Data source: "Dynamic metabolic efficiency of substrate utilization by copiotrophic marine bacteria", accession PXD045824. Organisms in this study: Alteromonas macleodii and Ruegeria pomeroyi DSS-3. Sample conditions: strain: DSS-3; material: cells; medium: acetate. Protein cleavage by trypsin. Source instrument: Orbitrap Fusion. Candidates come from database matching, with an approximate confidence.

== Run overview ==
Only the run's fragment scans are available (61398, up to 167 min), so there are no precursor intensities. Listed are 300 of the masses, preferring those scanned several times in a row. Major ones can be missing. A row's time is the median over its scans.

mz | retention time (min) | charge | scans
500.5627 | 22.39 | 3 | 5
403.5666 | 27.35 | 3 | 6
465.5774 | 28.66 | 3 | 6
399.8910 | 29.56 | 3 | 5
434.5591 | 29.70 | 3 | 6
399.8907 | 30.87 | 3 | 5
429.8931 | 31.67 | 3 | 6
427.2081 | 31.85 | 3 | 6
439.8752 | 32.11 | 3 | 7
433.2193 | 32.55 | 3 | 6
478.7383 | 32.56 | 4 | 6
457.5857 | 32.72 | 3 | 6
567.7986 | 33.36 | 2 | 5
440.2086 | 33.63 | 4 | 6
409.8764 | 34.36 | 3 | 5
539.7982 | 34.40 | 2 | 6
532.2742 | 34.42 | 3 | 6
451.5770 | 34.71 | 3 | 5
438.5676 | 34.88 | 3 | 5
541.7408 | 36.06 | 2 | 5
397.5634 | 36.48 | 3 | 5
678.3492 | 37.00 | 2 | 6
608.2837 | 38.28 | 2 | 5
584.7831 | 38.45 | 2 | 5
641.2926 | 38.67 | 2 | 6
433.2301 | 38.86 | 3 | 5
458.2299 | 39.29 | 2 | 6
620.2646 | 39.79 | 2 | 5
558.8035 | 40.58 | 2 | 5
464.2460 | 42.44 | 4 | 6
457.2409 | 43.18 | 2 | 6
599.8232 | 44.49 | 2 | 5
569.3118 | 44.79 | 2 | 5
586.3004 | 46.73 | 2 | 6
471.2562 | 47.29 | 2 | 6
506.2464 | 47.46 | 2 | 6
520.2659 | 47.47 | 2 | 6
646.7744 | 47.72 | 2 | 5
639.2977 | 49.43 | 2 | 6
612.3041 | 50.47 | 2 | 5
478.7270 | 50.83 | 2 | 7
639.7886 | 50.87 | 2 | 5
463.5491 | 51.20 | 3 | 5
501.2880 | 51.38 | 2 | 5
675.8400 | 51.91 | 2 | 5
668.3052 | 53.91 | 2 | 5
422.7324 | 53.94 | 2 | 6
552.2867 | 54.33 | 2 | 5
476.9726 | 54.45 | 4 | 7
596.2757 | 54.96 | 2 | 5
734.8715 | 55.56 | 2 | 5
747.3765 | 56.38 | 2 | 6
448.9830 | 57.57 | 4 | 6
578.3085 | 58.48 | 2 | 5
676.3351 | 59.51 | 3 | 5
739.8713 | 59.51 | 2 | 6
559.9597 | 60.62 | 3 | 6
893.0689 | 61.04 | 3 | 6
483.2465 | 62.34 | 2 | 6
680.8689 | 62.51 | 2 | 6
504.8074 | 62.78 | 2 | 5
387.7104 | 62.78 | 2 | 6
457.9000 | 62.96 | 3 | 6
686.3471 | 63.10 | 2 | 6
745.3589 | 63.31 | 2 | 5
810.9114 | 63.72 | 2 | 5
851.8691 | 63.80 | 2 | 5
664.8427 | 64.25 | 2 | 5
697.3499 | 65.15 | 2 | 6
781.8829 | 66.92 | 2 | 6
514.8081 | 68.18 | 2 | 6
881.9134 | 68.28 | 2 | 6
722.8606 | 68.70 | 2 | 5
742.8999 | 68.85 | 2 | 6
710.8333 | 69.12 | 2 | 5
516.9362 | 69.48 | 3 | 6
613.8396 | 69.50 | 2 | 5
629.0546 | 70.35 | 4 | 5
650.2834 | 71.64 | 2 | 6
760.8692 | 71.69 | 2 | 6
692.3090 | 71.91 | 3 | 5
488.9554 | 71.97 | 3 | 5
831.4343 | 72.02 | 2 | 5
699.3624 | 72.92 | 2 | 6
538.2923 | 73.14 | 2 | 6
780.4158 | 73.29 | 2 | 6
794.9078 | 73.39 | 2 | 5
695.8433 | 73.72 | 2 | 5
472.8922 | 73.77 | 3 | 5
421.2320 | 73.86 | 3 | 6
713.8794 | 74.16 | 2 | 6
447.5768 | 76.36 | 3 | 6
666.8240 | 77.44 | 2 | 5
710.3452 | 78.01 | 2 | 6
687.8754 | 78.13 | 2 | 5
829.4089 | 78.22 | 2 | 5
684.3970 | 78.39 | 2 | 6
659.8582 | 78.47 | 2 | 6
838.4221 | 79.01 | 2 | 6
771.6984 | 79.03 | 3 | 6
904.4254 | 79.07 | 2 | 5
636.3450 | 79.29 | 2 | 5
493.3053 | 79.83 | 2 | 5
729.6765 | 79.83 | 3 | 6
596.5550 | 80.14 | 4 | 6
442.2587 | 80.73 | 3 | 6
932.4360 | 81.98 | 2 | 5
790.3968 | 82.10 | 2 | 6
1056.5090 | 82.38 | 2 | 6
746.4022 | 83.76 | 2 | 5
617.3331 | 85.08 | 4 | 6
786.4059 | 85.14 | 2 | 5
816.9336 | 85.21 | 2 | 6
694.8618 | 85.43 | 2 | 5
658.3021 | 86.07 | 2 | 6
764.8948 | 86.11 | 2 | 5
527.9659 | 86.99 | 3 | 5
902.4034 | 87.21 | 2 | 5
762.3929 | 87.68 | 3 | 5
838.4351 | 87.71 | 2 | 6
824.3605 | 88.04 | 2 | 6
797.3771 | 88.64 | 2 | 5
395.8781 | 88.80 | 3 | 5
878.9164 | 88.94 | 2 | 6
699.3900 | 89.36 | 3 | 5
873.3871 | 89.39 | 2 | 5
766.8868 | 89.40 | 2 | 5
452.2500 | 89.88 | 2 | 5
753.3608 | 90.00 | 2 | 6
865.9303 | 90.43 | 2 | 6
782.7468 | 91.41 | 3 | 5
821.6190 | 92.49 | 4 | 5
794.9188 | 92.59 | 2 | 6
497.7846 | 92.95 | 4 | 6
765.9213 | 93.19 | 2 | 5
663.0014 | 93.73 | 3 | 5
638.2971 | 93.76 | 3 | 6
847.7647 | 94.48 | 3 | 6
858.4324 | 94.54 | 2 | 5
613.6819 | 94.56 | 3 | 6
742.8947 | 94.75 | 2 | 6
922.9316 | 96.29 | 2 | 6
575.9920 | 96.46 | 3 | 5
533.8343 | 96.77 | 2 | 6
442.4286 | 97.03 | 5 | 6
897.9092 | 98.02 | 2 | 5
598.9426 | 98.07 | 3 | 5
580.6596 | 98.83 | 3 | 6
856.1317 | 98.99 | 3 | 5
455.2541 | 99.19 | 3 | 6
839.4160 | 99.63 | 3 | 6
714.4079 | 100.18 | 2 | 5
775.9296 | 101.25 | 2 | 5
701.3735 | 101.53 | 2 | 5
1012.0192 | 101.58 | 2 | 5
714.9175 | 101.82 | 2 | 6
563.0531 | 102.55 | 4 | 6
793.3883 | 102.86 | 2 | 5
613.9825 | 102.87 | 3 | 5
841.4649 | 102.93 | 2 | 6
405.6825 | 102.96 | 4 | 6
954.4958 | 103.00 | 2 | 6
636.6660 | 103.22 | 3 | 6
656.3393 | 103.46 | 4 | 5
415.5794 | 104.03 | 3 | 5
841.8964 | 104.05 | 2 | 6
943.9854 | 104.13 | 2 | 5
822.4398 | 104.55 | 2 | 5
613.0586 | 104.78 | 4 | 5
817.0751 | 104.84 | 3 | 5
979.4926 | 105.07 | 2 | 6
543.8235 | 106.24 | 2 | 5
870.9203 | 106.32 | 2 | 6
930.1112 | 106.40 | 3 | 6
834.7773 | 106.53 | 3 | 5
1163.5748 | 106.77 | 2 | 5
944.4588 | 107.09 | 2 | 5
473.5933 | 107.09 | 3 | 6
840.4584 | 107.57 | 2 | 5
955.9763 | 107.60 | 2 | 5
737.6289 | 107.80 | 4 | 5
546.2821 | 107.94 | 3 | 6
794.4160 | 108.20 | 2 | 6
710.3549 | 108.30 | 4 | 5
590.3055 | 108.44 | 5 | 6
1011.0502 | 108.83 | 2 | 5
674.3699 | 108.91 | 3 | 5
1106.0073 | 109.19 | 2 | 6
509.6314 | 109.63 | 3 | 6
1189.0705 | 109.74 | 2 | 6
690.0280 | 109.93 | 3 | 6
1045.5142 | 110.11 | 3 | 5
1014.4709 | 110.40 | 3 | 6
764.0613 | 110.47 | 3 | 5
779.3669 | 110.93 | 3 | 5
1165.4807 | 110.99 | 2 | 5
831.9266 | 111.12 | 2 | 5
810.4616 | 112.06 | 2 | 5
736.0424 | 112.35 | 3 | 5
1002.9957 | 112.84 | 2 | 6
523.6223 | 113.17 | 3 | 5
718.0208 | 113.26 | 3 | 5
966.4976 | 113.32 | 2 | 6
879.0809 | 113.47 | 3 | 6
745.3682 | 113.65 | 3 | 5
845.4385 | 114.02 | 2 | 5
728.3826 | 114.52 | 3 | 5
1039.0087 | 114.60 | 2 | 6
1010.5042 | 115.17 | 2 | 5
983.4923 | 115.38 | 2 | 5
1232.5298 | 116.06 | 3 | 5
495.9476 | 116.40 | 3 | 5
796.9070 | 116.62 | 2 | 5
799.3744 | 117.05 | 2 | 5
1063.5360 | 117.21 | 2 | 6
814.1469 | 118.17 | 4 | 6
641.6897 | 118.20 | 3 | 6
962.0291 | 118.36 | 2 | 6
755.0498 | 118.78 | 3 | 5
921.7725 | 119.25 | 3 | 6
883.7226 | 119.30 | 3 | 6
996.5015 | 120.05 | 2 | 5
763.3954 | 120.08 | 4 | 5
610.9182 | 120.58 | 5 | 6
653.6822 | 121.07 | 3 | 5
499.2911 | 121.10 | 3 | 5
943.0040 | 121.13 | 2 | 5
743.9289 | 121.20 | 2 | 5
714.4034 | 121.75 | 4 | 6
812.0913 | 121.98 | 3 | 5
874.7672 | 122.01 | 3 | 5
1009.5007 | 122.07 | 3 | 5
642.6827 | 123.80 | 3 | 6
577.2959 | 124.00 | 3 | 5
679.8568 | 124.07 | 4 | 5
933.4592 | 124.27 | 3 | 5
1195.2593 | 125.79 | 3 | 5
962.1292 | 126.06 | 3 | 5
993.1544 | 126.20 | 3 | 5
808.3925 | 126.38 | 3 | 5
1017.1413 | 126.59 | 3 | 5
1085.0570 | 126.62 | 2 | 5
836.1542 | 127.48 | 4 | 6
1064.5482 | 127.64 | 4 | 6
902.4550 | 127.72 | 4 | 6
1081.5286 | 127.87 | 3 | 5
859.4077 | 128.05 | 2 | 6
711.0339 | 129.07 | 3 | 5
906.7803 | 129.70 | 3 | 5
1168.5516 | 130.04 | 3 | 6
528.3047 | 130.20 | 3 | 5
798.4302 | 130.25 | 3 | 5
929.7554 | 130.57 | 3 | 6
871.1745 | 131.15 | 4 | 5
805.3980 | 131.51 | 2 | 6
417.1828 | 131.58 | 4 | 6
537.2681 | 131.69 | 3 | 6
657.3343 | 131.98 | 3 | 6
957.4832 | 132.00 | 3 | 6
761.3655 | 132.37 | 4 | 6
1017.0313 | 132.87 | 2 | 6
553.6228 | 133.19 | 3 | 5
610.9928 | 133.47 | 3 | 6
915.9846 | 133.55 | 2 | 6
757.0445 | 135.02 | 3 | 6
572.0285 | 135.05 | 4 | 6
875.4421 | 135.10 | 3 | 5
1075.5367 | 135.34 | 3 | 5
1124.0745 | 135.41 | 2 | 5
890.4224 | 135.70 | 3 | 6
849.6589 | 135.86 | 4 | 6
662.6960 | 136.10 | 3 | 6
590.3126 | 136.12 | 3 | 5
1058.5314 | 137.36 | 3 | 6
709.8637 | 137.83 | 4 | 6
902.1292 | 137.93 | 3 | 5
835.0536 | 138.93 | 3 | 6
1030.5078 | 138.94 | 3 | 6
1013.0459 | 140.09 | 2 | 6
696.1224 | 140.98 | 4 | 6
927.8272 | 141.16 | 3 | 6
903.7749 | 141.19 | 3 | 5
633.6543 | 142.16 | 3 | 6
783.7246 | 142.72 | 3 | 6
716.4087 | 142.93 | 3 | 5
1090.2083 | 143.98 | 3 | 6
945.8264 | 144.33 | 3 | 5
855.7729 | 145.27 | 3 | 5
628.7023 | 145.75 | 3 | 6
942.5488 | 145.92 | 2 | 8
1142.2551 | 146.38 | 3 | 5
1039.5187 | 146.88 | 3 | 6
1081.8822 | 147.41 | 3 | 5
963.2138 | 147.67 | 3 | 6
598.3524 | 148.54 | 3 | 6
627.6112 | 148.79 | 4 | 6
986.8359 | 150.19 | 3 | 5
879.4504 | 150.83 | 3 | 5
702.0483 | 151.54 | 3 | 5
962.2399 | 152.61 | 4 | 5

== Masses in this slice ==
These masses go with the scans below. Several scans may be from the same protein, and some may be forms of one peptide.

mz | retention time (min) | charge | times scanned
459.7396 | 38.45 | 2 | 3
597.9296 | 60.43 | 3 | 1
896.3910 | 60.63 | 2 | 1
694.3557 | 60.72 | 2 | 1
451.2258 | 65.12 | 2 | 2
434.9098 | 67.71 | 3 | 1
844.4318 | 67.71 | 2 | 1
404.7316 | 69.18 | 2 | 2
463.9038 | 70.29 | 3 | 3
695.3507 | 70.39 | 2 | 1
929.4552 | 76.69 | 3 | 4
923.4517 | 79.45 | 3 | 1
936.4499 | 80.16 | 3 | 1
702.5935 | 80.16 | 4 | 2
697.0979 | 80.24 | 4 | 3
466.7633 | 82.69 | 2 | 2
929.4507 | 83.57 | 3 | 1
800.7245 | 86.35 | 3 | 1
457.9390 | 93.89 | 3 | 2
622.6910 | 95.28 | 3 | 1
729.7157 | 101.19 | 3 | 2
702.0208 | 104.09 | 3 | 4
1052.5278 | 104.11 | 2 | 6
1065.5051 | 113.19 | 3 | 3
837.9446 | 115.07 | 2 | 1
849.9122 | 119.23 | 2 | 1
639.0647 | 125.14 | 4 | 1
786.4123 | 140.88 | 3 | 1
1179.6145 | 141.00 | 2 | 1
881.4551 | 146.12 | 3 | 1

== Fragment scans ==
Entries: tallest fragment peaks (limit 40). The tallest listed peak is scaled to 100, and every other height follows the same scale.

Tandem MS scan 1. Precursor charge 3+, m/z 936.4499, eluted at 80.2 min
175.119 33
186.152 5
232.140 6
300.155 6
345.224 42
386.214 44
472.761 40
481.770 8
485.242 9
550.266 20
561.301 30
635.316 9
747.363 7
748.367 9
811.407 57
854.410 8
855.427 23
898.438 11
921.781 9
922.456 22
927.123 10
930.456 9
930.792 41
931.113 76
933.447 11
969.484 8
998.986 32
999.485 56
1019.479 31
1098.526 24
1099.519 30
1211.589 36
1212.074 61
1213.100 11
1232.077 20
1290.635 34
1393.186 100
Peak annotations: none
Candidate: no confident match

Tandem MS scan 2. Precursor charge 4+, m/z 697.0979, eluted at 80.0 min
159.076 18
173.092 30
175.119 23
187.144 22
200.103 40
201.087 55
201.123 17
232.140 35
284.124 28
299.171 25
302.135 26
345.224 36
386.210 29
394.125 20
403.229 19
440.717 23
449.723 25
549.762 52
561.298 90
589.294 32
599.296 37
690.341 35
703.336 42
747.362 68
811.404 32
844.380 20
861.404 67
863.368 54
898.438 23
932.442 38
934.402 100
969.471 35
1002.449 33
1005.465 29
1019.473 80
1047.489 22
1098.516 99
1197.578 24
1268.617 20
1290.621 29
Peak annotations: y(1) +R at 175.119; y(2) +G at 232.140; y(3) +I at 345.224; y(5) +SE at 561.298; y(6) +E at 690.341; y(7) +G at 747.362; y(8) +N at 861.404; y(9) +A at 932.442; y(10) +S at 1019.473; y(13) +GTI at 1290.621; b(4) at 386.210; b(8) at 811.404; b(9) +S at 898.438; b(9)²⁺ at 449.723; b(10) +A at 969.471; b(11) +E at 1098.516; b(11)²⁺ at 549.762; b(12) +V at 1197.578; b(12)²⁺ at 599.296; b(13) +A at 1268.617; y(8)-NH3 at 844.380; y(10)-NH3 at 1002.449; b(9)-H2O²⁺ at 440.717; internal-AS at 159.076; internal-AQ at 200.103; internal-IS at 201.123; internal-VAQ at 299.171
Candidate: AASRPVNDSAEVAQVGTISANGESEIGR, 0.99
From: Chaperonin GroEL (groEL, Q5LV15)
Probable second peptide in the scan: AETIAYDDYIAC[Carbamidomethyl]NGEQGAK, charge 3, m/z 696.98; its peaks: b(2) at 201.087; b(3) at 302.135; y(4) at 403.229; y(6) at 589.294; y(7) at 703.336; y(8) at 863.368; y(9) at 934.402; y(10) at 1047.489

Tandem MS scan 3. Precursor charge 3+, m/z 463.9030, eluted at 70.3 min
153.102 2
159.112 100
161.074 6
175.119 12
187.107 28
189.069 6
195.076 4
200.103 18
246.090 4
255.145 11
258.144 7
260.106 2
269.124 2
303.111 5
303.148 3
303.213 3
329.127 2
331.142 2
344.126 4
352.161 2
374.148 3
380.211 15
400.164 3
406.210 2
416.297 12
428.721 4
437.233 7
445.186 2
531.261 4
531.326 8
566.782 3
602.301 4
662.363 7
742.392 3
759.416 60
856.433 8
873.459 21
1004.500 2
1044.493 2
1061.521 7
Peak annotations: y(1) +R at 175.119; y(2) +K at 303.213; y(3) +L at 416.297; y(4) +D at 531.326; y(5) +M at 662.363; y(6) +P at 759.416; y(6)²⁺ at 380.211; y(7) +N at 873.459; y(7)²⁺ at 437.233; y(8) +M at 1004.500; y(9) +G at 1061.521; y(9)²⁺ at 531.261; y(10)²⁺ +A at 566.782; y(11)²⁺ +A at 602.301; b(2) +SV at 187.107; b(3) +A at 258.144; y(6)-NH3 at 742.392; y(7)-NH3 at 856.433; y(7)-NH3²⁺ at 428.721; y(9)-NH3 at 1044.493; a(2) at 159.112; internal-GM-CO at 161.074; internal-GM at 189.069; internal-AAG at 200.103; internal-MN at 246.090; internal-AGM at 260.106; internal-GMN at 303.111; internal-AAGM at 331.142; internal-PMD at 344.126; internal-AGMN at 374.148; internal-GMNP at 400.164
Candidate: SVAAGMNPMDLKR, 0.99
From: Chaperonin GroEL (groEL, Q5LV15)

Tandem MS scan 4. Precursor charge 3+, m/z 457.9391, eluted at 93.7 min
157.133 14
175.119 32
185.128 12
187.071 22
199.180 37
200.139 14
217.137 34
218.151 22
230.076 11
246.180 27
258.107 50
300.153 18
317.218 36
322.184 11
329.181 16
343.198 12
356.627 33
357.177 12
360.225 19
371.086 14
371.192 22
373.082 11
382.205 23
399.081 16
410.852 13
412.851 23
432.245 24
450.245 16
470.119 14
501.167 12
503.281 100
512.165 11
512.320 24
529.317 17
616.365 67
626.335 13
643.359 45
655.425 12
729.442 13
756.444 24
Peak annotations: y(2) +VK at 246.180; y(3) +A at 317.218; y(4) +D at 432.245; y(5) +A at 503.281; y(6) +L at 616.365; b(5) at 529.317; b(6) +N at 643.359; b(6)²⁺ at 322.184; b(7) +I at 756.444; b(6)-NH3 at 626.335; a(2) at 217.137; internal-LA-CO at 157.133; internal-LA at 185.128; internal-AD at 187.071; internal-ADA at 258.107; internal-LAD at 300.153; internal-ADAV at 357.177; internal-LADA at 371.192
Candidate: MLKGVNILADAVK, 0.99
From: Chaperonin GroEL (groEL, Q5LV15)

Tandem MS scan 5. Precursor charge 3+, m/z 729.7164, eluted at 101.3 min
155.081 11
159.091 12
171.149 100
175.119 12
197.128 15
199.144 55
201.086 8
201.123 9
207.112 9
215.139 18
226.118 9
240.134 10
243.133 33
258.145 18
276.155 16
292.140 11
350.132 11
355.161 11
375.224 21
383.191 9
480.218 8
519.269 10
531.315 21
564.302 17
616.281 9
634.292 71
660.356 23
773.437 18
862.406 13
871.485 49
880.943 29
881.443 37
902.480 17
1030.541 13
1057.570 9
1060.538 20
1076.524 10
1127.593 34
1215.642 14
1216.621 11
Peak annotations: y(2) +EK at 276.155; y(3) +V at 375.224; y(5) +GV at 531.315; y(6) +E at 660.356; y(7) +I at 773.437; y(8) +E at 902.480; y(10) +GA at 1030.541; y(11) +P at 1127.593; y(11)²⁺ at 564.302; y(18)²⁺ at 880.943; b(2) +VV at 199.144; b(11) at 1060.538; y(2)-H2O at 258.145; a(2) at 171.149; internal-PG at 155.081; internal-AE at 201.086; internal-EI-CO at 215.139; internal-PGA at 226.118; internal-EI at 243.133; internal-PGH at 292.140; internal-PGAE at 355.161; internal-LDPG at 383.191; internal-PGHGGI at 519.269; y(18)²⁺ M+1 at 881.443
Candidate: VVLDPGHGGIDPGAEIEGVVEK, 0.90
From: N-acetylmuramoyl-L-alanine amidase (SPO2588, Q5LQA5)

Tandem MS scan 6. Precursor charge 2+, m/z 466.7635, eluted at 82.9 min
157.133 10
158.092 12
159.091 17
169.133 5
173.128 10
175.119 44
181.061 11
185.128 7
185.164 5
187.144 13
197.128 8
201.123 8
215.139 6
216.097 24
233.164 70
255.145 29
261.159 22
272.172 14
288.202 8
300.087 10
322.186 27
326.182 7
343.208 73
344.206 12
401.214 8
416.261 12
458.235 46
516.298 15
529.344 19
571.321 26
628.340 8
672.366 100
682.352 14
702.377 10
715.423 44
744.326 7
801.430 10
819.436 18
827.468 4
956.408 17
Peak annotations: y(1) +R at 175.119; y(2) +P at 272.172; y(3) +A at 343.208; y(4) +D at 458.235; y(5) +L at 571.321; y(6) +T at 672.366; y(7) +F at 819.436; b(2) +LF at 261.159; y(1)-NH3 at 158.092; y(2)-NH3 at 255.145; y(3)-NH3 at 326.182; y(7)-H2O at 801.430; y(7)-H2O²⁺ at 401.214; a(2) at 233.164; internal-TL-CO at 187.144; internal-TL-H2O at 197.128; internal-TL at 215.139
Candidate: LFTLDAPR, 0.99
From: N-acetylmuramoyl-L-alanine amidase (SPO2588, Q5LQA5)

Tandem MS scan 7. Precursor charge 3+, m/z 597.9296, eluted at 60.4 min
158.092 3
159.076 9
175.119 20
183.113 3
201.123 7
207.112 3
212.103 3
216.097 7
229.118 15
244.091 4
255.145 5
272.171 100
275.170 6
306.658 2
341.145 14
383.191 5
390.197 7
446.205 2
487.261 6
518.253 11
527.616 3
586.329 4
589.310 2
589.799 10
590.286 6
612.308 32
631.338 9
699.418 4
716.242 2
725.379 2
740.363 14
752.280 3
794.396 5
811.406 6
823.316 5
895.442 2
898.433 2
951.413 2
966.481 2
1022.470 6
Peak annotations: y(1) +R at 175.119; y(2) +P at 272.171; y(5) +PQD at 612.308; y(5)²⁺ at 306.658; y(7) +GA at 740.363; y(8) +A at 811.406; y(9) +S at 898.433; b(2) +AS at 159.076; b(7) at 752.280; b(8) +A at 823.316; y(1)-NH3 at 158.092; y(2)-NH3 at 255.145; internal-SAG at 216.097; internal-QD at 244.091; internal-PQD at 341.145
Candidate: ASDDESFAASAGAPQDPR, 0.99
From: N-acetylmuramoyl-L-alanine amidase (SPO2588, Q5LQA5)

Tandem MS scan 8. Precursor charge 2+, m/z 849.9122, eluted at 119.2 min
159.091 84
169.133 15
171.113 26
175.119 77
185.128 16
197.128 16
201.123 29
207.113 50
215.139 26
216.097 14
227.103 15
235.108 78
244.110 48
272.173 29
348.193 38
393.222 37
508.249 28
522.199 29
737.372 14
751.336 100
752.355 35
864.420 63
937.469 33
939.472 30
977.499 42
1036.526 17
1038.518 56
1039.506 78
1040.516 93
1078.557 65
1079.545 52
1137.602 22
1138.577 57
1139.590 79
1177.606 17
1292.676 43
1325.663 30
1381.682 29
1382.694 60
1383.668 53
Peak annotations: y(1) +R at 175.119; y(3) +FA at 393.222; y(4) +D at 508.249; y(7) +GAD at 751.336; y(8) +I at 864.420; y(9) +L at 977.499; y(10) +T at 1078.557; y(11) +V at 1177.606; b(2) +WG at 244.110; b(4) +YD at 522.199; Imm-W at 159.091
Candidate: WGYDVTLIGADDFAR, 0.99
From: Fructosyl-amino acid oxidase, putative (SPO1303, Q5LTV9)

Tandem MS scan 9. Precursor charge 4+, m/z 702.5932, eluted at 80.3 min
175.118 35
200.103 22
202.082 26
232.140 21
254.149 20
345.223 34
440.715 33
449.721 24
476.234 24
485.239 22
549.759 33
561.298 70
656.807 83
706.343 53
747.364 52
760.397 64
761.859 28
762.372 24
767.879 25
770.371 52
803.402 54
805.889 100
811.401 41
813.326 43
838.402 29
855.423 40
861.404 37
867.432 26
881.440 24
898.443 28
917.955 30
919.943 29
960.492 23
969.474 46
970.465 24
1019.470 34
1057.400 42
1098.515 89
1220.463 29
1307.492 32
Peak annotations: none
Candidate: no peptide assigned

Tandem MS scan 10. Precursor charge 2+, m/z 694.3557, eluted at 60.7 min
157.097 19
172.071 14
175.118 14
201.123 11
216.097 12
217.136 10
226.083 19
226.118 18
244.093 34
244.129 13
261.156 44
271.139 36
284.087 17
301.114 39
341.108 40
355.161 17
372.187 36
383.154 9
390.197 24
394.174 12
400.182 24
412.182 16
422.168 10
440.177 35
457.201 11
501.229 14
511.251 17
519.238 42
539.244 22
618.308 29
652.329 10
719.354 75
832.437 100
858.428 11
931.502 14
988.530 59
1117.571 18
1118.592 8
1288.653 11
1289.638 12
Peak annotations: y(2) +NK at 261.156; y(3) +E at 390.197; y(4) +E at 519.238; y(5) +V at 618.308; y(6) +T at 719.354; y(7) +I at 832.437; y(8) +V at 931.502; y(9) +G at 988.530; y(10) +E at 1117.571; b(2) +VG at 157.097; b(3) +N at 271.139; b(4) +E at 400.182; b(5) +G at 457.201; y(2)-NH3 at 244.129; y(3)-H2O at 372.187; y(4)-H2O at 501.229; b(4)-NH3 at 383.154; b(5)-NH3 at 440.177; b(6)-NH3 at 539.244; b(7)-NH3 at 652.329; internal-GN at 172.071; internal-TV at 201.123; internal-NE-CO at 216.097; internal-NE-H2O at 226.083; internal-NE at 244.093; internal-GNE at 301.114
Candidate: VGNEGVITVEENK, 0.99
From: Chaperonin GroEL (groEL, Q5LV15)

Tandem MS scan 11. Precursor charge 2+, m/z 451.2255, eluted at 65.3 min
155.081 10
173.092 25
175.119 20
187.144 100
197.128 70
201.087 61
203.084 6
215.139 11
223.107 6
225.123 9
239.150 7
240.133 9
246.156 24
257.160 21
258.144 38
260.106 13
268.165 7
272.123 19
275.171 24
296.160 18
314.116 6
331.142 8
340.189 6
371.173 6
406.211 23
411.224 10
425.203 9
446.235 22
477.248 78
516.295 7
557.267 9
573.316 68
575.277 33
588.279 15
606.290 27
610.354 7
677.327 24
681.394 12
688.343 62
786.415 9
Peak annotations: y(2) +QK at 275.171; y(3) +M at 406.211; y(4) +A at 477.248; y(5) +E at 606.290; y(6) +A at 677.327; b(2) +[Gln->pyro-Glu]-QI at 225.123; b(3) +A at 296.160; b(4) +E at 425.203; y(2)-H2O at 257.160; y(2)-NH3 at 258.144; y(5)-H2O at 588.279; a(2) at 197.128; a(3) at 268.165; internal-AEA at 272.123; internal-AMQ at 331.142
Candidate: [Gln->pyro-Glu]-QIAEAMQK, 0.99
From: Chaperonin GroEL (groEL, Q5LV15)

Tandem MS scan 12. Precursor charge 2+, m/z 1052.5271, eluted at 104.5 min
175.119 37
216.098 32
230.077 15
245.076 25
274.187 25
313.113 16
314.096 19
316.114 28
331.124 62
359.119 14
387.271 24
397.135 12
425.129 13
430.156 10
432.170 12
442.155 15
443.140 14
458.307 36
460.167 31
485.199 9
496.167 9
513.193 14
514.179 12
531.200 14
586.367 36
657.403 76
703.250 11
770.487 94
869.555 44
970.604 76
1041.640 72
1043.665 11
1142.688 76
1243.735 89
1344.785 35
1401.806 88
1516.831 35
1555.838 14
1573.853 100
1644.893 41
Peak annotations: y(1) +R at 175.119; y(2) +V at 274.187; y(3) +I at 387.271; y(4) +A at 458.307; y(5) +Q at 586.367; y(6) +A at 657.403; y(7) +L at 770.487; y(8) +V at 869.555; y(9) +T at 970.604; y(10) +A at 1041.640; y(11) +T at 1142.688; y(12) +T at 1243.735; y(13) +T at 1344.785; y(14) +G at 1401.806; y(15) +D at 1516.831; y(16) +G at 1573.853; y(17) +A at 1644.893; b(2) +TN at 216.098; b(3) +D at 331.124; b(4) +E at 460.167; b(5) +A at 531.200; b(7) +GD at 703.250; y(16)-H2O at 1555.838; b(3)-H2O at 313.113; b(3)-NH3 at 314.096; b(4)-H2O at 442.155; b(4)-NH3 at 443.140; b(5)-H2O at 513.193; b(5)-NH3 at 514.179; a(4) at 432.170; internal-ND at 230.077; internal-DE at 245.076; internal-DEA at 316.114; internal-NDE at 359.119; internal-NDEA at 430.156
Candidate: TNDEAGDGTTTATVLAQAIVR, 0.99
From: Chaperonin GroEL (groEL, Q5LV15)

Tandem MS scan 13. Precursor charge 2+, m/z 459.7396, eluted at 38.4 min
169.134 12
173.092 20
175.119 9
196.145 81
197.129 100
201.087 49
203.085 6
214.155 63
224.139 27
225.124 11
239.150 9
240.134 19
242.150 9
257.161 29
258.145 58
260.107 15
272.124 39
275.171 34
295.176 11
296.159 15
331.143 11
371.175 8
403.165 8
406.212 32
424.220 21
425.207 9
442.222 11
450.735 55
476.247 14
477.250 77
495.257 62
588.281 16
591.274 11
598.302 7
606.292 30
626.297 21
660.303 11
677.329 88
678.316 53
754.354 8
Against scan 11, this peptide measures about 17.03 Da heavier. The peaks in common include that scan's y(2), y(3), y(4), y(5) and y(6). Shifted by that mass: scan 11's b(2) to 242.150.
Peak annotations: y(2) +QK at 275.171; y(3) +M at 406.212; y(4) +A at 477.250; y(5) +E at 606.292; y(6) +A at 677.329; b(2) +QI at 242.150; y(2)-H2O at 257.161; y(2)-NH3 at 258.145; y(5)-H2O at 588.281; y(6)-NH3 at 660.303; b(2)-H2O at 224.139; b(2)-NH3 at 225.124; b(3)-H2O at 295.176; b(3)-NH3 at 296.159; b(4)-H2O at 424.220; b(4)-NH3 at 425.207; b(5)-H2O at 495.257; b(6)-H2O at 626.297; b(7)-H2O at 754.354; a(2) at 214.155; parent-H2O²⁺ at 450.735; internal-AE-CO at 173.092; internal-AE at 201.087; internal-AM at 203.085; internal-MQ at 260.107; internal-AEA at 272.124; internal-AMQ at 331.143; internal-AEAM at 403.165
Candidate: QIAEAMQK, 0.99
From: Chaperonin GroEL (groEL, Q5LV15)

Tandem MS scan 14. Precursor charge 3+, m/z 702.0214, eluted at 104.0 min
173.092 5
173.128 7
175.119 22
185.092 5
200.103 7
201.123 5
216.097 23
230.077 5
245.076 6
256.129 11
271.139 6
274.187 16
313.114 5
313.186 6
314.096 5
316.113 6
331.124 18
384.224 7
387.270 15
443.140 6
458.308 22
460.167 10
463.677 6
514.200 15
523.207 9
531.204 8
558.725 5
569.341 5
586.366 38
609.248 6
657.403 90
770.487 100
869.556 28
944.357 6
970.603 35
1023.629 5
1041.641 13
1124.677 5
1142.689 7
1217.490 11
The same neutral mass as scan 12, in a different charge state. Shared peaks include that scan's y(4), y(5), y(6), y(7), y(8), y(9), y(10) and y(11).
Peak annotations: y(1) +R at 175.119; y(2) +V at 274.187; y(3) +I at 387.270; y(4) +A at 458.308; y(5) +Q at 586.366; y(6) +A at 657.403; y(7) +L at 770.487; y(8) +V at 869.556; y(9) +T at 970.603; y(10) +A at 1041.641; y(11) +T at 1142.689; b(2) +TN at 216.097; b(3) +D at 331.124; b(4) +E at 460.167; b(5) +A at 531.204; y(5)-NH3 at 569.341; y(10)-H2O at 1023.629; y(11)-H2O at 1124.677; b(3)-H2O at 313.114; b(3)-NH3 at 314.096; b(4)-NH3 at 443.140; b(10)-H2O at 944.357; b(13)-H2O at 1217.490; internal-TA at 173.092; internal-TV-CO at 173.128; internal-AQ at 200.103; internal-TV at 201.123; internal-ND at 230.077; internal-DE at 245.076; internal-AQA at 271.139; internal-LAQ at 313.186; internal-DEA at 316.113; internal-LAQA at 384.224
Candidate: TNDEAGDGTTTATVLAQAIVR, 0.99
From: Chaperonin GroEL (groEL, Q5LV15)

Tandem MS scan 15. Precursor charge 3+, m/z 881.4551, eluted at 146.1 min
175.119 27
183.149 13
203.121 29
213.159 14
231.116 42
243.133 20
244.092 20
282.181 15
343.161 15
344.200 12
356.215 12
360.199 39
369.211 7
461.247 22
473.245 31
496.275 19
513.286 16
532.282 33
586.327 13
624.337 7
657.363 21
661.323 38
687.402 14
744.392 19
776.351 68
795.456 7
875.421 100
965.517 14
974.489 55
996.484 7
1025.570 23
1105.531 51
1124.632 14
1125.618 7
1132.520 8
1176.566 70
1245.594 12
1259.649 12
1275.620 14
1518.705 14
Peak annotations: y(1) +R at 175.119; y(4) +GGA at 360.199; y(5) +T at 461.247; y(6) +A at 532.282; y(7) +E at 661.323; y(8) +D at 776.351; y(9) +V at 875.421; y(10) +V at 974.489; y(11) +M at 1105.531; y(12) +A at 1176.566; y(13) +V at 1275.620; y(15) +DQ at 1518.705; b(2) +MV at 231.116; b(3) +L at 344.200; b(4) +E at 473.245; b(5) +L at 586.327; b(6) +A at 657.363; b(7) +S at 744.392; b(10) +PLA at 1025.570; b(11) +V at 1124.632; a(2) at 203.121; internal-VL at 213.159; internal-LE at 243.133; internal-DQ at 244.092; internal-PLA at 282.181; internal-VDQ at 343.161; internal-LEL at 356.215; internal-LASP at 369.211; internal-PLAVD at 496.275; internal-PLAVDQ at 624.337
Candidate: MVLELASPLAVDQVAMVVDEATGGAR, 0.99
From: N-acetylmuramoyl-L-alanine amidase (SPO2588, Q5LQA5)

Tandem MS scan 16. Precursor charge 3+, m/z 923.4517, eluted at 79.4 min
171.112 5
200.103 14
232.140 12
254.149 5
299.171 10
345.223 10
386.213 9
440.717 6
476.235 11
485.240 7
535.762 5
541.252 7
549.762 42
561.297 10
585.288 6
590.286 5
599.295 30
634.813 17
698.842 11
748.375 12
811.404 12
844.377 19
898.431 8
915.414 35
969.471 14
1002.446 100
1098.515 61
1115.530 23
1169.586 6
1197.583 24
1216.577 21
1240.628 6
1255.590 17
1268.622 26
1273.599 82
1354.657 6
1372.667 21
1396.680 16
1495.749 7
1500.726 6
Relative to scan 2, this peptide measures about 17.03 Da lighter. Shared peaks include scan 2's b(11), b(11)²⁺, b(12), b(12)²⁺, b(13), y(2), y(3) and y(5). Shifted by that mass: that scan's y(8) to 844.377, y(9) to 915.414, y(10) to 1002.446, y(13) to 1273.599.
Peak annotations: y(2) +GR at 232.140; y(3) +I at 345.223; y(5) +SE at 561.297; y(8) +N[Ammonia-loss]GE at 844.377; y(9) +A at 915.414; y(10) +S at 1002.446; y(11) +I at 1115.530; y(12) +T at 1216.577; y(13) +G at 1273.599; y(14) +V at 1372.667; y(15) +Q at 1500.726; b(4) at 386.213; b(8) at 811.404; b(9) +S at 898.431; b(10) +A at 969.471; b(10)²⁺ at 485.240; b(11) +E at 1098.515; b(11)²⁺ at 549.762; b(12) +V at 1197.583; b(12)²⁺ at 599.295; b(13) +A at 1268.622; b(13)²⁺ at 634.813; b(14) +Q at 1396.680; b(14)²⁺ at 698.842; b(15) +V at 1495.749; b(15)²⁺ at 748.375; y(13)-H2O at 1255.590; y(14)-H2O at 1354.657; b(9)-H2O²⁺ at 440.717; b(10)-H2O²⁺ at 476.235; b(11)-NH3²⁺ at 541.252; b(12)-H2O²⁺ at 590.286; a(12) at 1169.586; a(13) at 1240.628; internal-VA at 171.112; internal-AQ at 200.103; internal-VAQ at 299.171
Candidate: AASRPVNDSAEVAQVGTISAN[Ammonia-loss]GESEIGR, 0.70
From: Chaperonin GroEL (groEL, Q5LV15), if the peptide is right

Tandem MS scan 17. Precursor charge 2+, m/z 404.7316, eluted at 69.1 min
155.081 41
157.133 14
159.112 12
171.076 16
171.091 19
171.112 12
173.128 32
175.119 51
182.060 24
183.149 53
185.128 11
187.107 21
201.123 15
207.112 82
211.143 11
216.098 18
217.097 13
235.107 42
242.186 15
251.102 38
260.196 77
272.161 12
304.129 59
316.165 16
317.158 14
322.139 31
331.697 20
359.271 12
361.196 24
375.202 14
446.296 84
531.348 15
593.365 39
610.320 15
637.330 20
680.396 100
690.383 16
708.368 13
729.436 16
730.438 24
Peak annotations: y(2) +LK at 260.196; y(4) +SV at 446.296; y(5) +F at 593.365; y(6) +S at 680.396; b(3) +GAS at 216.098; y(2)-H2O at 242.186; y(6)-H2O²⁺ at 331.697; internal-SFS-H2O at 304.129; internal-SFS at 322.139
Candidate: GASFSVLK, 0.99
From: N-acetylmuramoyl-L-alanine amidase (SPO2588, Q5LQA5)

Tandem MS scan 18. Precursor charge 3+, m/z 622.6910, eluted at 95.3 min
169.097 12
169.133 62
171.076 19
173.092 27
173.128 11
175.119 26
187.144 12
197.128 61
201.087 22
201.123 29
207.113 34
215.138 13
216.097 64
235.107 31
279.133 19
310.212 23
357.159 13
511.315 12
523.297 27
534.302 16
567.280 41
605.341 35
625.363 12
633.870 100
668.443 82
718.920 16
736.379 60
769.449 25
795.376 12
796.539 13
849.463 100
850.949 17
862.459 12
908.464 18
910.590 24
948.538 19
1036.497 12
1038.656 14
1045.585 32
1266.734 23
Peak annotations: y(1) +R at 175.119; y(6) at 668.443; y(7) +K at 796.539; y(8) +N at 910.590; y(11) +PMQ at 1266.734; y(11)²⁺ at 633.870; y(13)²⁺ +GL at 718.920; y(14)²⁺ +T at 769.449; b(3) +SGA at 216.097; y(9)-NH3²⁺ at 511.315; y(11)-NH3²⁺ at 625.363; internal-PMQ at 357.159
Candidate: SGALTGLPMQNKPGLILR, 0.99
From: Fructosyl-amino acid oxidase, putative (SPO1303, Q5LTV9)

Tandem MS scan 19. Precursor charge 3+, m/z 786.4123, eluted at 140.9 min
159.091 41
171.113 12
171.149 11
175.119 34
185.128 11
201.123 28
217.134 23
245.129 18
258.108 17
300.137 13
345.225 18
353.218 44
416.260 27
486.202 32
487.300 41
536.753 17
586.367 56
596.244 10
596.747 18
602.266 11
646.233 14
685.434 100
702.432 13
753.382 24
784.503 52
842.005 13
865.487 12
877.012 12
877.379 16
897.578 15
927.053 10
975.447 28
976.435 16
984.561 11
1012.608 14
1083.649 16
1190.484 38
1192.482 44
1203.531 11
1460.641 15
Peak annotations: y(1) +R at 175.119; y(3) +GI at 345.225; y(4) +A at 416.260; y(5) +A at 487.300; y(6) +V at 586.367; y(7) +V at 685.434; y(8) +V at 784.503; y(9) +L at 897.578; y(10) +D at 1012.608; y(11) +A at 1083.649; b(2) +VT at 201.123; b(9) at 975.447; b(11) +PM at 1203.531; b(14) +AAD at 1460.641; b(4)-H2O at 353.218; internal-GI at 171.113; internal-AAD at 258.108; internal-PMA at 300.137; internal-DLC[Carbamidomethyl]P at 486.202
Candidate: VTGIDTDLC[Carbamidomethyl]PMAADLVVVAAGIR, 0.99
From: Fructosyl-amino acid oxidase, putative (SPO1303, Q5LTV9)

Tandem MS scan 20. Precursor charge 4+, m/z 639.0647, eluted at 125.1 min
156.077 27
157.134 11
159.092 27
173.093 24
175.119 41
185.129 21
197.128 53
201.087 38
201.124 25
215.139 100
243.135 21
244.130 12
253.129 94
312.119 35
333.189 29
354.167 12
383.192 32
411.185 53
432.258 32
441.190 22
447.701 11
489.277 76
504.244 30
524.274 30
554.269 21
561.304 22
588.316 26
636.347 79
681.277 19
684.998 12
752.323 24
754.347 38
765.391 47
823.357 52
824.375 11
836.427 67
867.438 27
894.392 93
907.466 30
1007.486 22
Peak annotations: y(1) +R at 175.119; y(3) +AS at 333.189; y(4) +V at 432.258; y(5) +E at 561.304; y(11)²⁺ at 588.316; b(2) +EI at 243.135; b(3)-H2O at 354.167; a(2) at 215.139
Candidate: EIELEDKFENMGAQMVKEVASR, 0.90
From: Chaperonin GroEL (groEL, Q5LV15)

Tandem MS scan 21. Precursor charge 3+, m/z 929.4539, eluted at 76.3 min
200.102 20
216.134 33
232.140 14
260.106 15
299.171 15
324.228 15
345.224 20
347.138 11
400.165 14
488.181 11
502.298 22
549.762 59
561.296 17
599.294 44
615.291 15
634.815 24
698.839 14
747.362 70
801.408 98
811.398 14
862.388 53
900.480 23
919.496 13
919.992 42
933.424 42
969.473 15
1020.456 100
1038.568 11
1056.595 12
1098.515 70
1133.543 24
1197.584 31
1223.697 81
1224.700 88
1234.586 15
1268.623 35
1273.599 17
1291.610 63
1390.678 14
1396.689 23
Relative to scan 2, the neutral mass is about 0.98 Da heavier. Recurring here: that scan's b(11)²⁺, b(12), b(12)²⁺, b(13), y(2), y(3), y(5) and y(7). Moved by the same mass: scan 2's y(8) to 862.388, y(9) to 933.424, y(10) to 1020.456, y(13) to 1291.610.
Peak annotations: y(2) +GR at 232.140; y(3) +I at 345.224; y(5) +SE at 561.296; y(7) +GE at 747.362; y(8) +N[Deamidated] at 862.388; y(9) +A at 933.424; y(10) +S at 1020.456; y(11) +I at 1133.543; y(12) +T at 1234.586; y(13) +G at 1291.610; y(14) +V at 1390.678; b(8) at 811.398; b(10) +SA at 969.473; b(11) +E at 1098.515; b(11)²⁺ at 549.762; b(12) +V at 1197.584; b(12)²⁺ at 599.294; b(13) +A at 1268.623; b(13)²⁺ at 634.815; b(14) +Q at 1396.689; b(14)²⁺ at 698.839; y(13)-H2O at 1273.599; internal-AQ at 200.102; internal-VAQ at 299.171
Candidate: AASRPVNDSAEVAQVGTISAN[Deamidated]GESEIGR, 0.99
From: Chaperonin GroEL (groEL, Q5LV15)

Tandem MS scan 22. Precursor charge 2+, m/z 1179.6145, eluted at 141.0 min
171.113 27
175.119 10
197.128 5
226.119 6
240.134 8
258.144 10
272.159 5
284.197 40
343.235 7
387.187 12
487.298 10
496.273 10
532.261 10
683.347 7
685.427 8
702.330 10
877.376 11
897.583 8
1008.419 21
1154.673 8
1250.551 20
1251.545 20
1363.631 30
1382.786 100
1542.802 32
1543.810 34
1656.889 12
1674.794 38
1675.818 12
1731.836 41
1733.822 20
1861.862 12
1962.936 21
Peak annotations: y(1) +R at 175.119; y(5) at 487.298; y(7) +VV at 685.427; y(9) +LV at 897.583; y(12) +AAD at 1154.673; y(14) +PM at 1382.786; y(15) +C[Carbamidomethyl] at 1542.802; b(3) +VTG at 258.144; b(7) at 702.330; b(3)-H2O at 240.134; internal-TGI at 272.159; internal-TGID at 387.187; y(15) M+1 at 1543.810
Candidate: VTGIDTDLC[Carbamidomethyl]PMAADLVVVAAGIR isolated at M+1, 0.90
From: Fructosyl-amino acid oxidase, putative (SPO1303, Q5LTV9)
Probable second peptide in the scan: VALITEGPTLIELMSEEGWNR, charge 2, m/z 1179.60; its peaks: b(2) at 171.113; b(3) at 284.197; y(4) at 532.261; y(7) at 877.376; y(8) at 1008.419; y(10) at 1250.551; y(11) at 1363.631; y(15) at 1731.836

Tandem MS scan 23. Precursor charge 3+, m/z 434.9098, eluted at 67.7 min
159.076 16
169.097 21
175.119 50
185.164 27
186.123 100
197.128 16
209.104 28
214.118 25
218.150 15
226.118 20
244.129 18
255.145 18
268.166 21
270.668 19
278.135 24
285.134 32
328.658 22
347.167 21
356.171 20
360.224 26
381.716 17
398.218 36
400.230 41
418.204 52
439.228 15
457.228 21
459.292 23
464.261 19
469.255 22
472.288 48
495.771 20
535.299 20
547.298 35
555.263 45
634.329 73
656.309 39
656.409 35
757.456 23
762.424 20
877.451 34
Peak annotations: y(1) +R at 175.119; y(4) +GAP at 400.230; y(5) +F at 547.298; y(6) +S at 634.329; y(7) +K at 762.424; y(7)²⁺ at 381.716; y(8) +D at 877.451; y(8)²⁺ at 439.228; y(9)²⁺ +L at 495.771; b(2) +NV at 214.118; y(2)-NH3 at 255.145; a(2) at 186.123; internal-GAP at 226.118
Candidate: NVVLDKSFGAPR, 0.99
From: Chaperonin GroEL (groEL, Q5LV15)
Probable second peptide in the scan: IFHAVADAGSLTHAGDR, charge 4, m/z 435.22; its peaks: y(3) at 347.167; b(3) at 398.218; y(4) at 418.204; b(4) at 469.255; y(5) at 555.263; y(6) at 656.309

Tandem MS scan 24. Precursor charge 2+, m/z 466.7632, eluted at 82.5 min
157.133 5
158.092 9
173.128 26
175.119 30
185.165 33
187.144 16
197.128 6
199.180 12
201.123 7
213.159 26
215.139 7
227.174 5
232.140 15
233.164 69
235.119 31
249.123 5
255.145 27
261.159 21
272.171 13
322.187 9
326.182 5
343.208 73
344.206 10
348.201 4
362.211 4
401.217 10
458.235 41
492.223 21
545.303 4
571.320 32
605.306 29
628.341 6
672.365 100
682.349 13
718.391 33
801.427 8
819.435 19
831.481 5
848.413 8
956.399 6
Same precursor as scan 6 and at about the same time. Shared peaks include that scan's b(2), y(1), y(2), y(3), y(4), y(5), y(6) and y(7).
Peak annotations: y(1) +R at 175.119; y(2) +P at 272.171; y(3) +A at 343.208; y(4) +D at 458.235; y(5) +L at 571.320; y(6) +T at 672.365; y(7) +F at 819.435; b(2) +LF at 261.159; y(1)-NH3 at 158.092; y(2)-NH3 at 255.145; y(3)-NH3 at 326.182; y(7)-H2O at 801.427; y(7)-H2O²⁺ at 401.217; a(2) at 233.164; internal-TL-CO at 187.144; internal-TL-H2O at 197.128; internal-TL at 215.139; internal-FT at 249.123
Candidate: LFTLDAPR, 0.99
From: N-acetylmuramoyl-L-alanine amidase (SPO2588, Q5LQA5)

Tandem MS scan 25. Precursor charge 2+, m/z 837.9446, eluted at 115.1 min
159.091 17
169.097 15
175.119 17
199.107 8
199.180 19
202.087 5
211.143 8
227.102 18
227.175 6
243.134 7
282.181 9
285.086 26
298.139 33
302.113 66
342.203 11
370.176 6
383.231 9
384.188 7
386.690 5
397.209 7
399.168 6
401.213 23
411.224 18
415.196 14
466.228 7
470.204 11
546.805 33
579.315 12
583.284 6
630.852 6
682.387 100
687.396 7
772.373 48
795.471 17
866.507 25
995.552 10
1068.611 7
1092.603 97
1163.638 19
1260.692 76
Peak annotations: y(1) +R at 175.119; y(3) +PE at 401.213; y(6) +PAL at 682.387; y(7) +L at 795.471; y(8) +A at 866.507; y(9) +E at 995.552; y(10) +P at 1092.603; y(10)²⁺ at 546.805; y(11) +A at 1163.638; y(12) +P at 1260.692; y(12)²⁺ at 630.852; y(13)²⁺ +L at 687.396; b(2) +WD at 302.113; b(3) +L at 415.196; b(5) +PA at 583.284; y(3)-NH3 at 384.188; internal-PA at 169.097; internal-PE-CO at 199.107; internal-LP at 211.143; internal-PE at 227.102; internal-LPA at 282.181; internal-APE at 298.139; internal-DLPA at 397.209; internal-PEAL at 411.224; internal-PAPEA at 466.228; internal-PAPEAL at 579.315; Imm-W at 159.091
Candidate: WDLPAPEALPALPER, 0.99
From: N-acetylmuramoyl-L-alanine amidase (SPO2588, Q5LQA5)

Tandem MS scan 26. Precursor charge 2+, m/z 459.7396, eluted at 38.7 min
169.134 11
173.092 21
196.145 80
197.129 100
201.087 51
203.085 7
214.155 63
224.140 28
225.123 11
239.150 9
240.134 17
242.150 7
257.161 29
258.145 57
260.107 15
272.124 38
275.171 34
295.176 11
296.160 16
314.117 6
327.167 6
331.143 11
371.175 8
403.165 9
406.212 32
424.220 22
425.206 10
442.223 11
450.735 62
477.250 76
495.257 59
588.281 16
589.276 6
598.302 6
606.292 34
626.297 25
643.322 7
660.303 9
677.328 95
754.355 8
Same precursor as scan 13 and at about the same time. Recurring here: scan 13's b(2), y(2), y(3), y(4), y(5) and y(6).
Peak annotations: y(2) +QK at 275.171; y(3) +M at 406.212; y(4) +A at 477.250; y(5) +E at 606.292; y(6) +A at 677.328; b(2) +QI at 242.150; y(2)-H2O at 257.161; y(2)-NH3 at 258.145; y(5)-H2O at 588.281; y(6)-NH3 at 660.303; b(2)-H2O at 224.140; b(2)-NH3 at 225.123; b(3)-H2O at 295.176; b(3)-NH3 at 296.160; b(4)-H2O at 424.220; b(4)-NH3 at 425.206; b(5)-H2O at 495.257; b(6)-H2O at 626.297; b(7)-H2O at 754.355; a(2) at 214.155; parent-H2O²⁺ at 450.735; internal-AE-CO at 173.092; internal-AE at 201.087; internal-AM at 203.085; internal-MQ at 260.107; internal-AEA at 272.124; internal-AMQ at 331.143; internal-AEAM at 403.165
Candidate: QIAEAMQK, 0.99
From: Chaperonin GroEL (groEL, Q5LV15)

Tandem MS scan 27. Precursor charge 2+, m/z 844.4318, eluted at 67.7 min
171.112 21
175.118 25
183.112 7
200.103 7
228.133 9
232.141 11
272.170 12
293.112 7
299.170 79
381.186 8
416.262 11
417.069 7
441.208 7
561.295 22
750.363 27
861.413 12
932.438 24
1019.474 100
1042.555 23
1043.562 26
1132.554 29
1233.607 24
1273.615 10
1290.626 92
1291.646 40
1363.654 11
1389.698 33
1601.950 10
Compared with scan 2, this peptide measures about 1097.51 Da lighter. Shared peaks include that scan's y(1), y(2), y(5), y(8), y(9), y(10) and y(13).
Peak annotations: y(1) +R at 175.118; y(2) +G at 232.141; y(5) +SEI at 561.295; y(8) +NGE at 861.413; y(9) +A at 932.438; y(10) +S at 1019.474; y(11) +I at 1132.554; y(12) +T at 1233.607; y(13) +G at 1290.626; y(14) +V at 1389.698; b(2) +VA at 171.112; b(3) +Q at 299.170; y(13)-NH3 at 1273.615; y(15)-H2O²⁺ at 750.363; internal-AQ at 200.103; internal-QV at 228.133
Candidate: VAQVGTISANGESEIGR, 0.99
From: Chaperonin GroEL (groEL, Q5LV15)

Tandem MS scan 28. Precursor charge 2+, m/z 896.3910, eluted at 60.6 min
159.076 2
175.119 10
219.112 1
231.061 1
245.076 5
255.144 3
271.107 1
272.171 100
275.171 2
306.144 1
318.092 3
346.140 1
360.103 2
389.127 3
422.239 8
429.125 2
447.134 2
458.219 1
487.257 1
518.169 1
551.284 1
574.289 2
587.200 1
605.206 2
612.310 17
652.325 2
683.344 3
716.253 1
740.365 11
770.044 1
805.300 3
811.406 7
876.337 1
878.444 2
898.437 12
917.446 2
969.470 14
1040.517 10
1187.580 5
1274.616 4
The same neutral mass as scan 7, at another charge and at about the same time. Shared peaks include scan 7's b(2), y(1), y(2), y(5), y(7), y(8) and y(9).
Peak annotations: y(1) +R at 175.119; y(2) +P at 272.171; y(5) +PQD at 612.310; y(6) +A at 683.344; y(7) +G at 740.365; y(8) +A at 811.406; y(9) +S at 898.437; y(10) +A at 969.470; y(11) +A at 1040.517; y(12) +F at 1187.580; y(13) +S at 1274.616; b(2) +AS at 159.076; b(4) +DD at 389.127; b(5) +E at 518.169; b(6) +S at 605.206; y(2)-NH3 at 255.144; b(6)-H2O at 587.200; b(8)-H2O at 805.300; b(9)-H2O at 876.337; internal-FA at 219.112; internal-DD at 231.061; internal-DE at 245.076; internal-SFA at 306.144; internal-SDD at 318.092; internal-DDE at 360.103; internal-SDDE at 447.134
Candidate: ASDDESFAASAGAPQDPR, 0.99
From: N-acetylmuramoyl-L-alanine amidase (SPO2588, Q5LQA5)

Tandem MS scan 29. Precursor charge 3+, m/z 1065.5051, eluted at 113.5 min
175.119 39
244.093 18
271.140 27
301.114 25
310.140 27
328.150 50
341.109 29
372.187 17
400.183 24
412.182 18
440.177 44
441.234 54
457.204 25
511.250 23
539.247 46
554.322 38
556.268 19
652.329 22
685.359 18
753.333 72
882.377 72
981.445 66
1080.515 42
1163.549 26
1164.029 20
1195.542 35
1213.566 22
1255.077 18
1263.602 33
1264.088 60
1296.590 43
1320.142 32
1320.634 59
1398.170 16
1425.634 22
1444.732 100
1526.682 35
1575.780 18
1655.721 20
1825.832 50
Against scan 10, this peptide measures about 1806.80 Da heavier. Recurring here: that scan's b(3), b(4) and b(5).
Peak annotations: y(1) +R at 175.119; y(6) at 753.333; y(7) +E at 882.377; y(8) +V at 981.445; y(9) +V at 1080.515; y(10) +D at 1195.542; y(11) +T at 1296.590; y(12) +E at 1425.634; y(13) +T at 1526.682; y(14) +E at 1655.721; y(16) +GL at 1825.832; y(25)²⁺ at 1398.170; b(3) +VGN at 271.140; b(4) +E at 400.183; b(5) +G at 457.204; b(6) +V at 556.268; y(22)-NH3²⁺ at 1255.077; b(5)-NH3 at 440.177; b(6)-NH3 at 539.247; b(7)-NH3 at 652.329; a(4) at 372.187; internal-NE at 244.093; internal-GNE at 301.114
Candidate: VGNEGVITVEENKGLETETDVVEGMQFDR, 0.99
From: Chaperonin GroEL (groEL, Q5LV15)
Probable second peptide in the scan: PTEILMPALSPTMEEGTLAK, charge 2, m/z 1065.04; its peaks: b(3) at 328.150; b(4) at 441.234; b(5) at 554.322; b(6) at 685.359; y(14) at 1444.732; y(15) at 1575.780

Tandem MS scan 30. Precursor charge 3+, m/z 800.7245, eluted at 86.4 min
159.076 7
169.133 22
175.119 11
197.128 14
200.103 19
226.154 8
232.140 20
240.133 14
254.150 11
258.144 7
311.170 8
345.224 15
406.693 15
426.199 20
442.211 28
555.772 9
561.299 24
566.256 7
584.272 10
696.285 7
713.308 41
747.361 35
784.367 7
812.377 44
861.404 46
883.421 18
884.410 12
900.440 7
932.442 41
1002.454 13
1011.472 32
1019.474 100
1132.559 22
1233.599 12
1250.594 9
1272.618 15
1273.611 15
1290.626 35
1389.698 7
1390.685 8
Against scan 2, the neutral mass is about 385.21 Da lighter. Recurring here: scan 2's y(2), y(3), y(5), y(7), y(8), y(9), y(10) and y(13). Moved by the same mass: that scan's b(8) to 426.199 (b(4) here), b(10) to 584.272 (b(6) here), b(11) to 713.308 (b(7) here), b(12) to 812.377 (b(8) here), b(13) to 883.421 (b(9) here).
Peak annotations: y(1) +R at 175.119; y(2) +G at 232.140; y(3) +I at 345.224; y(5) +SE at 561.299; y(7) +GE at 747.361; y(8) +N at 861.404; y(9) +A at 932.442; y(10) +S at 1019.474; y(11) +I at 1132.559; y(12) +T at 1233.599; y(13) +G at 1290.626; y(14) +V at 1389.698; b(2) +PV at 197.128; b(3) +N at 311.170; b(4) +D at 426.199; b(6) +SA at 584.272; b(7) +E at 713.308; b(8) +V at 812.377; b(9) +A at 883.421; b(10) +Q at 1011.472; y(10)-NH3 at 1002.454; y(13)-H2O at 1272.618; y(13)-NH3 at 1273.611; y(18)-NH3²⁺ at 900.440; b(6)-H2O at 566.256; b(7)-NH3 at 696.285; b(13)-H2O at 1250.594; a(2) at 169.133; internal-SA at 159.076; internal-AQ at 200.103; internal-VGT-H2O at 240.133; internal-VGT at 258.144
Candidate: PVNDSAEVAQVGTISANGESEIGR, 0.99
From: Chaperonin GroEL (groEL, Q5LV15)

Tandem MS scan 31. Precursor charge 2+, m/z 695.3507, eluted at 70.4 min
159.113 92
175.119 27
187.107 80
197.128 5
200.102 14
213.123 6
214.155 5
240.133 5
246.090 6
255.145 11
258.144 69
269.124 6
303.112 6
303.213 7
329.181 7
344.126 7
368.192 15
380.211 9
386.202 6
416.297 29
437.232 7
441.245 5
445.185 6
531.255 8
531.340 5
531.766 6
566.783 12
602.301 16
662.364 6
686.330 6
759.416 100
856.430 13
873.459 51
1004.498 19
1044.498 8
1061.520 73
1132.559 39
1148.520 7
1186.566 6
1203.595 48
Same neutral mass as scan 3, at another charge and at about the same time. The peaks in common include scan 3's y(6), y(6)²⁺, y(7), y(7)²⁺, y(8), y(9), y(10)²⁺ and y(11)²⁺.
Peak annotations: y(1) +R at 175.119; y(2) +K at 303.213; y(3) +L at 416.297; y(5) +MD at 662.364; y(6) +P at 759.416; y(6)²⁺ at 380.211; y(7) +N at 873.459; y(7)²⁺ at 437.232; y(8) +M at 1004.498; y(9) +G at 1061.520; y(10) +A at 1132.559; y(10)²⁺ at 566.783; y(11) +A at 1203.595; y(11)²⁺ at 602.301; b(2) +SV at 187.107; b(3) +A at 258.144; b(4) +A at 329.181; b(5) +G at 386.202; y(7)-NH3 at 856.430; y(9)-NH3 at 1044.498; y(11)-NH3 at 1186.566; b(3)-H2O at 240.133; b(5)-H2O at 368.192; a(2) at 159.113; internal-AAG at 200.102; internal-MN at 246.090; internal-GMN at 303.112; internal-PMD at 344.126
Candidate: SVAAGMNPMDLKR, 0.99
From: Chaperonin GroEL (groEL, Q5LV15)

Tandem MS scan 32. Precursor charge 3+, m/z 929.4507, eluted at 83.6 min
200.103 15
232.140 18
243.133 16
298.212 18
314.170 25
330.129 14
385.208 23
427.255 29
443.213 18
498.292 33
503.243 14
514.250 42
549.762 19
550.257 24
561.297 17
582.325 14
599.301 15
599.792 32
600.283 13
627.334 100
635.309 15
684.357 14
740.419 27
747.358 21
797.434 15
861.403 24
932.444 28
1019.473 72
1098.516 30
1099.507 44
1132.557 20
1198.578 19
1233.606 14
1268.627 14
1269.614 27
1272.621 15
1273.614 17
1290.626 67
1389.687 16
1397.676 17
The same precursor as scan 21, but 7 min later. A modification may sit on another residue here, which would move the fragments between the two sites. Shared peaks include that scan's y(2), y(5) and y(7).
Peak annotations: y(2) +GR at 232.140; y(5) +SEI at 561.297; y(7) +GE at 747.358; y(8) +N at 861.403; y(9) +A at 932.444; y(10) +S at 1019.473; y(11) +I at 1132.557; y(12) +T at 1233.606; y(13) +G at 1290.626; y(14) +V at 1389.687; b(6) at 582.325; b(11) at 1099.507; b(11)²⁺ at 550.257; b(12) +V at 1198.578; b(12)²⁺ at 599.792; b(13) +A at 1269.614; b(13)²⁺ at 635.309; b(14) +Q at 1397.676; y(13)-H2O at 1272.621; y(13)-NH3 at 1273.614; internal-AQ at 200.103; internal-EI at 243.133; internal-VN[Deamidated]D at 330.129
Candidate: AASRPVN[Deamidated]DSAEVAQVGTISANGESEIGR, 0.95
From: Chaperonin GroEL (groEL, Q5LV15)

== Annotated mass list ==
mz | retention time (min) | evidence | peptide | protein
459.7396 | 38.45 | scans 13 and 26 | QIAEAMQK | groEL
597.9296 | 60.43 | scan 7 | ASDDESFAASAGAPQDPR | N-acetylmuramoyl-L-alanine amidase (Q5LQA5)
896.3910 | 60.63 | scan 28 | ASDDESFAASAGAPQDPR | N-acetylmuramoyl-L-alanine amidase (Q5LQA5)
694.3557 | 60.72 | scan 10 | VGNEGVITVEENK | groEL
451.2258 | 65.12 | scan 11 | [Gln->pyro-Glu]-QIAEAMQK | groEL
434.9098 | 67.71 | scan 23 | NVVLDKSFGAPR | groEL
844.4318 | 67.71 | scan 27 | VAQVGTISANGESEIGR | groEL
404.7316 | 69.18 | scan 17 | GASFSVLK | N-acetylmuramoyl-L-alanine amidase (Q5LQA5)
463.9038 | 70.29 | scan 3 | SVAAGMNPMDLKR | groEL
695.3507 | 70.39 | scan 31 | SVAAGMNPMDLKR | groEL
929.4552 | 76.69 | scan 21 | AASRPVNDSAEVAQVGTISAN[Deamidated]GESEIGR | groEL
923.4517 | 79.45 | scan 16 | AASRPVNDSAEVAQVGTISAN[Ammonia-loss]GESEIGR (uncertain) | groEL, if the peptide is right
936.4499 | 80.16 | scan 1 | no label | -
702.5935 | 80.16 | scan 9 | no label | -
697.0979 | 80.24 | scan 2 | AASRPVNDSAEVAQVGTISANGESEIGR | groEL
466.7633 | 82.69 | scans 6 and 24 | LFTLDAPR | N-acetylmuramoyl-L-alanine amidase (Q5LQA5)
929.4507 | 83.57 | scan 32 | AASRPVN[Deamidated]DSAEVAQVGTISANGESEIGR | groEL
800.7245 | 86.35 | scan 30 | PVNDSAEVAQVGTISANGESEIGR | groEL
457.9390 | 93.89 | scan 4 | MLKGVNILADAVK | groEL
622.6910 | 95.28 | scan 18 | SGALTGLPMQNKPGLILR | Fructosyl-amino acid oxidase, putative (Q5LTV9)
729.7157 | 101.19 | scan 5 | VVLDPGHGGIDPGAEIEGVVEK | N-acetylmuramoyl-L-alanine amidase (Q5LQA5)
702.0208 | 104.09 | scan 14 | TNDEAGDGTTTATVLAQAIVR | groEL
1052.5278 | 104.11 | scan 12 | TNDEAGDGTTTATVLAQAIVR | groEL
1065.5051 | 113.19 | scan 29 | VGNEGVITVEENKGLETETDVVEGMQFDR | groEL
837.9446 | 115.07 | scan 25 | WDLPAPEALPALPER | N-acetylmuramoyl-L-alanine amidase (Q5LQA5)
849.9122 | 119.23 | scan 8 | WGYDVTLIGADDFAR | Fructosyl-amino acid oxidase, putative (Q5LTV9)
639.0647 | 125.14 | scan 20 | EIELEDKFENMGAQMVKEVASR | groEL
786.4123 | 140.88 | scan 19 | VTGIDTDLC[Carbamidomethyl]PMAADLVVVAAGIR | Fructosyl-amino acid oxidase, putative (Q5LTV9)
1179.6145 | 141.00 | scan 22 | VTGIDTDLC[Carbamidomethyl]PMAADLVVVAAGIR isolated at M+1 | Fructosyl-amino acid oxidase, putative (Q5LTV9)
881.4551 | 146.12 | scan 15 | MVLELASPLAVDQVAMVVDEATGGAR | N-acetylmuramoyl-L-alanine amidase (Q5LQA5)

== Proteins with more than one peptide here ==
- Scans 2, 3, 4, 10, 11, 12, 13, 14, 20, 21, 23, 26, 27, 29, 30, 31 and 32: 11 peptides of Chaperonin GroEL (groEL, Q5LV15). These scans cover residues 16-28, 37-48, 59-101, 106-118 and 133-197 of its 546 residues. Scan 16 may belong here too.
- Scans 5, 6, 7, 15, 17, 24, 25 and 28: 6 peptides of N-acetylmuramoyl-L-alanine amidase (SPO2588, Q5LQA5). These scans cover residues 57-64, 104-129, 136-168, 176-197 and 342-349 of its 405 residues.
- Scans 8, 18, 19 and 22: 3 peptides of Fructosyl-amino acid oxidase, putative (SPO1303, Q5LTV9). These scans cover residues 105-119 and 176-216 of its 352 residues.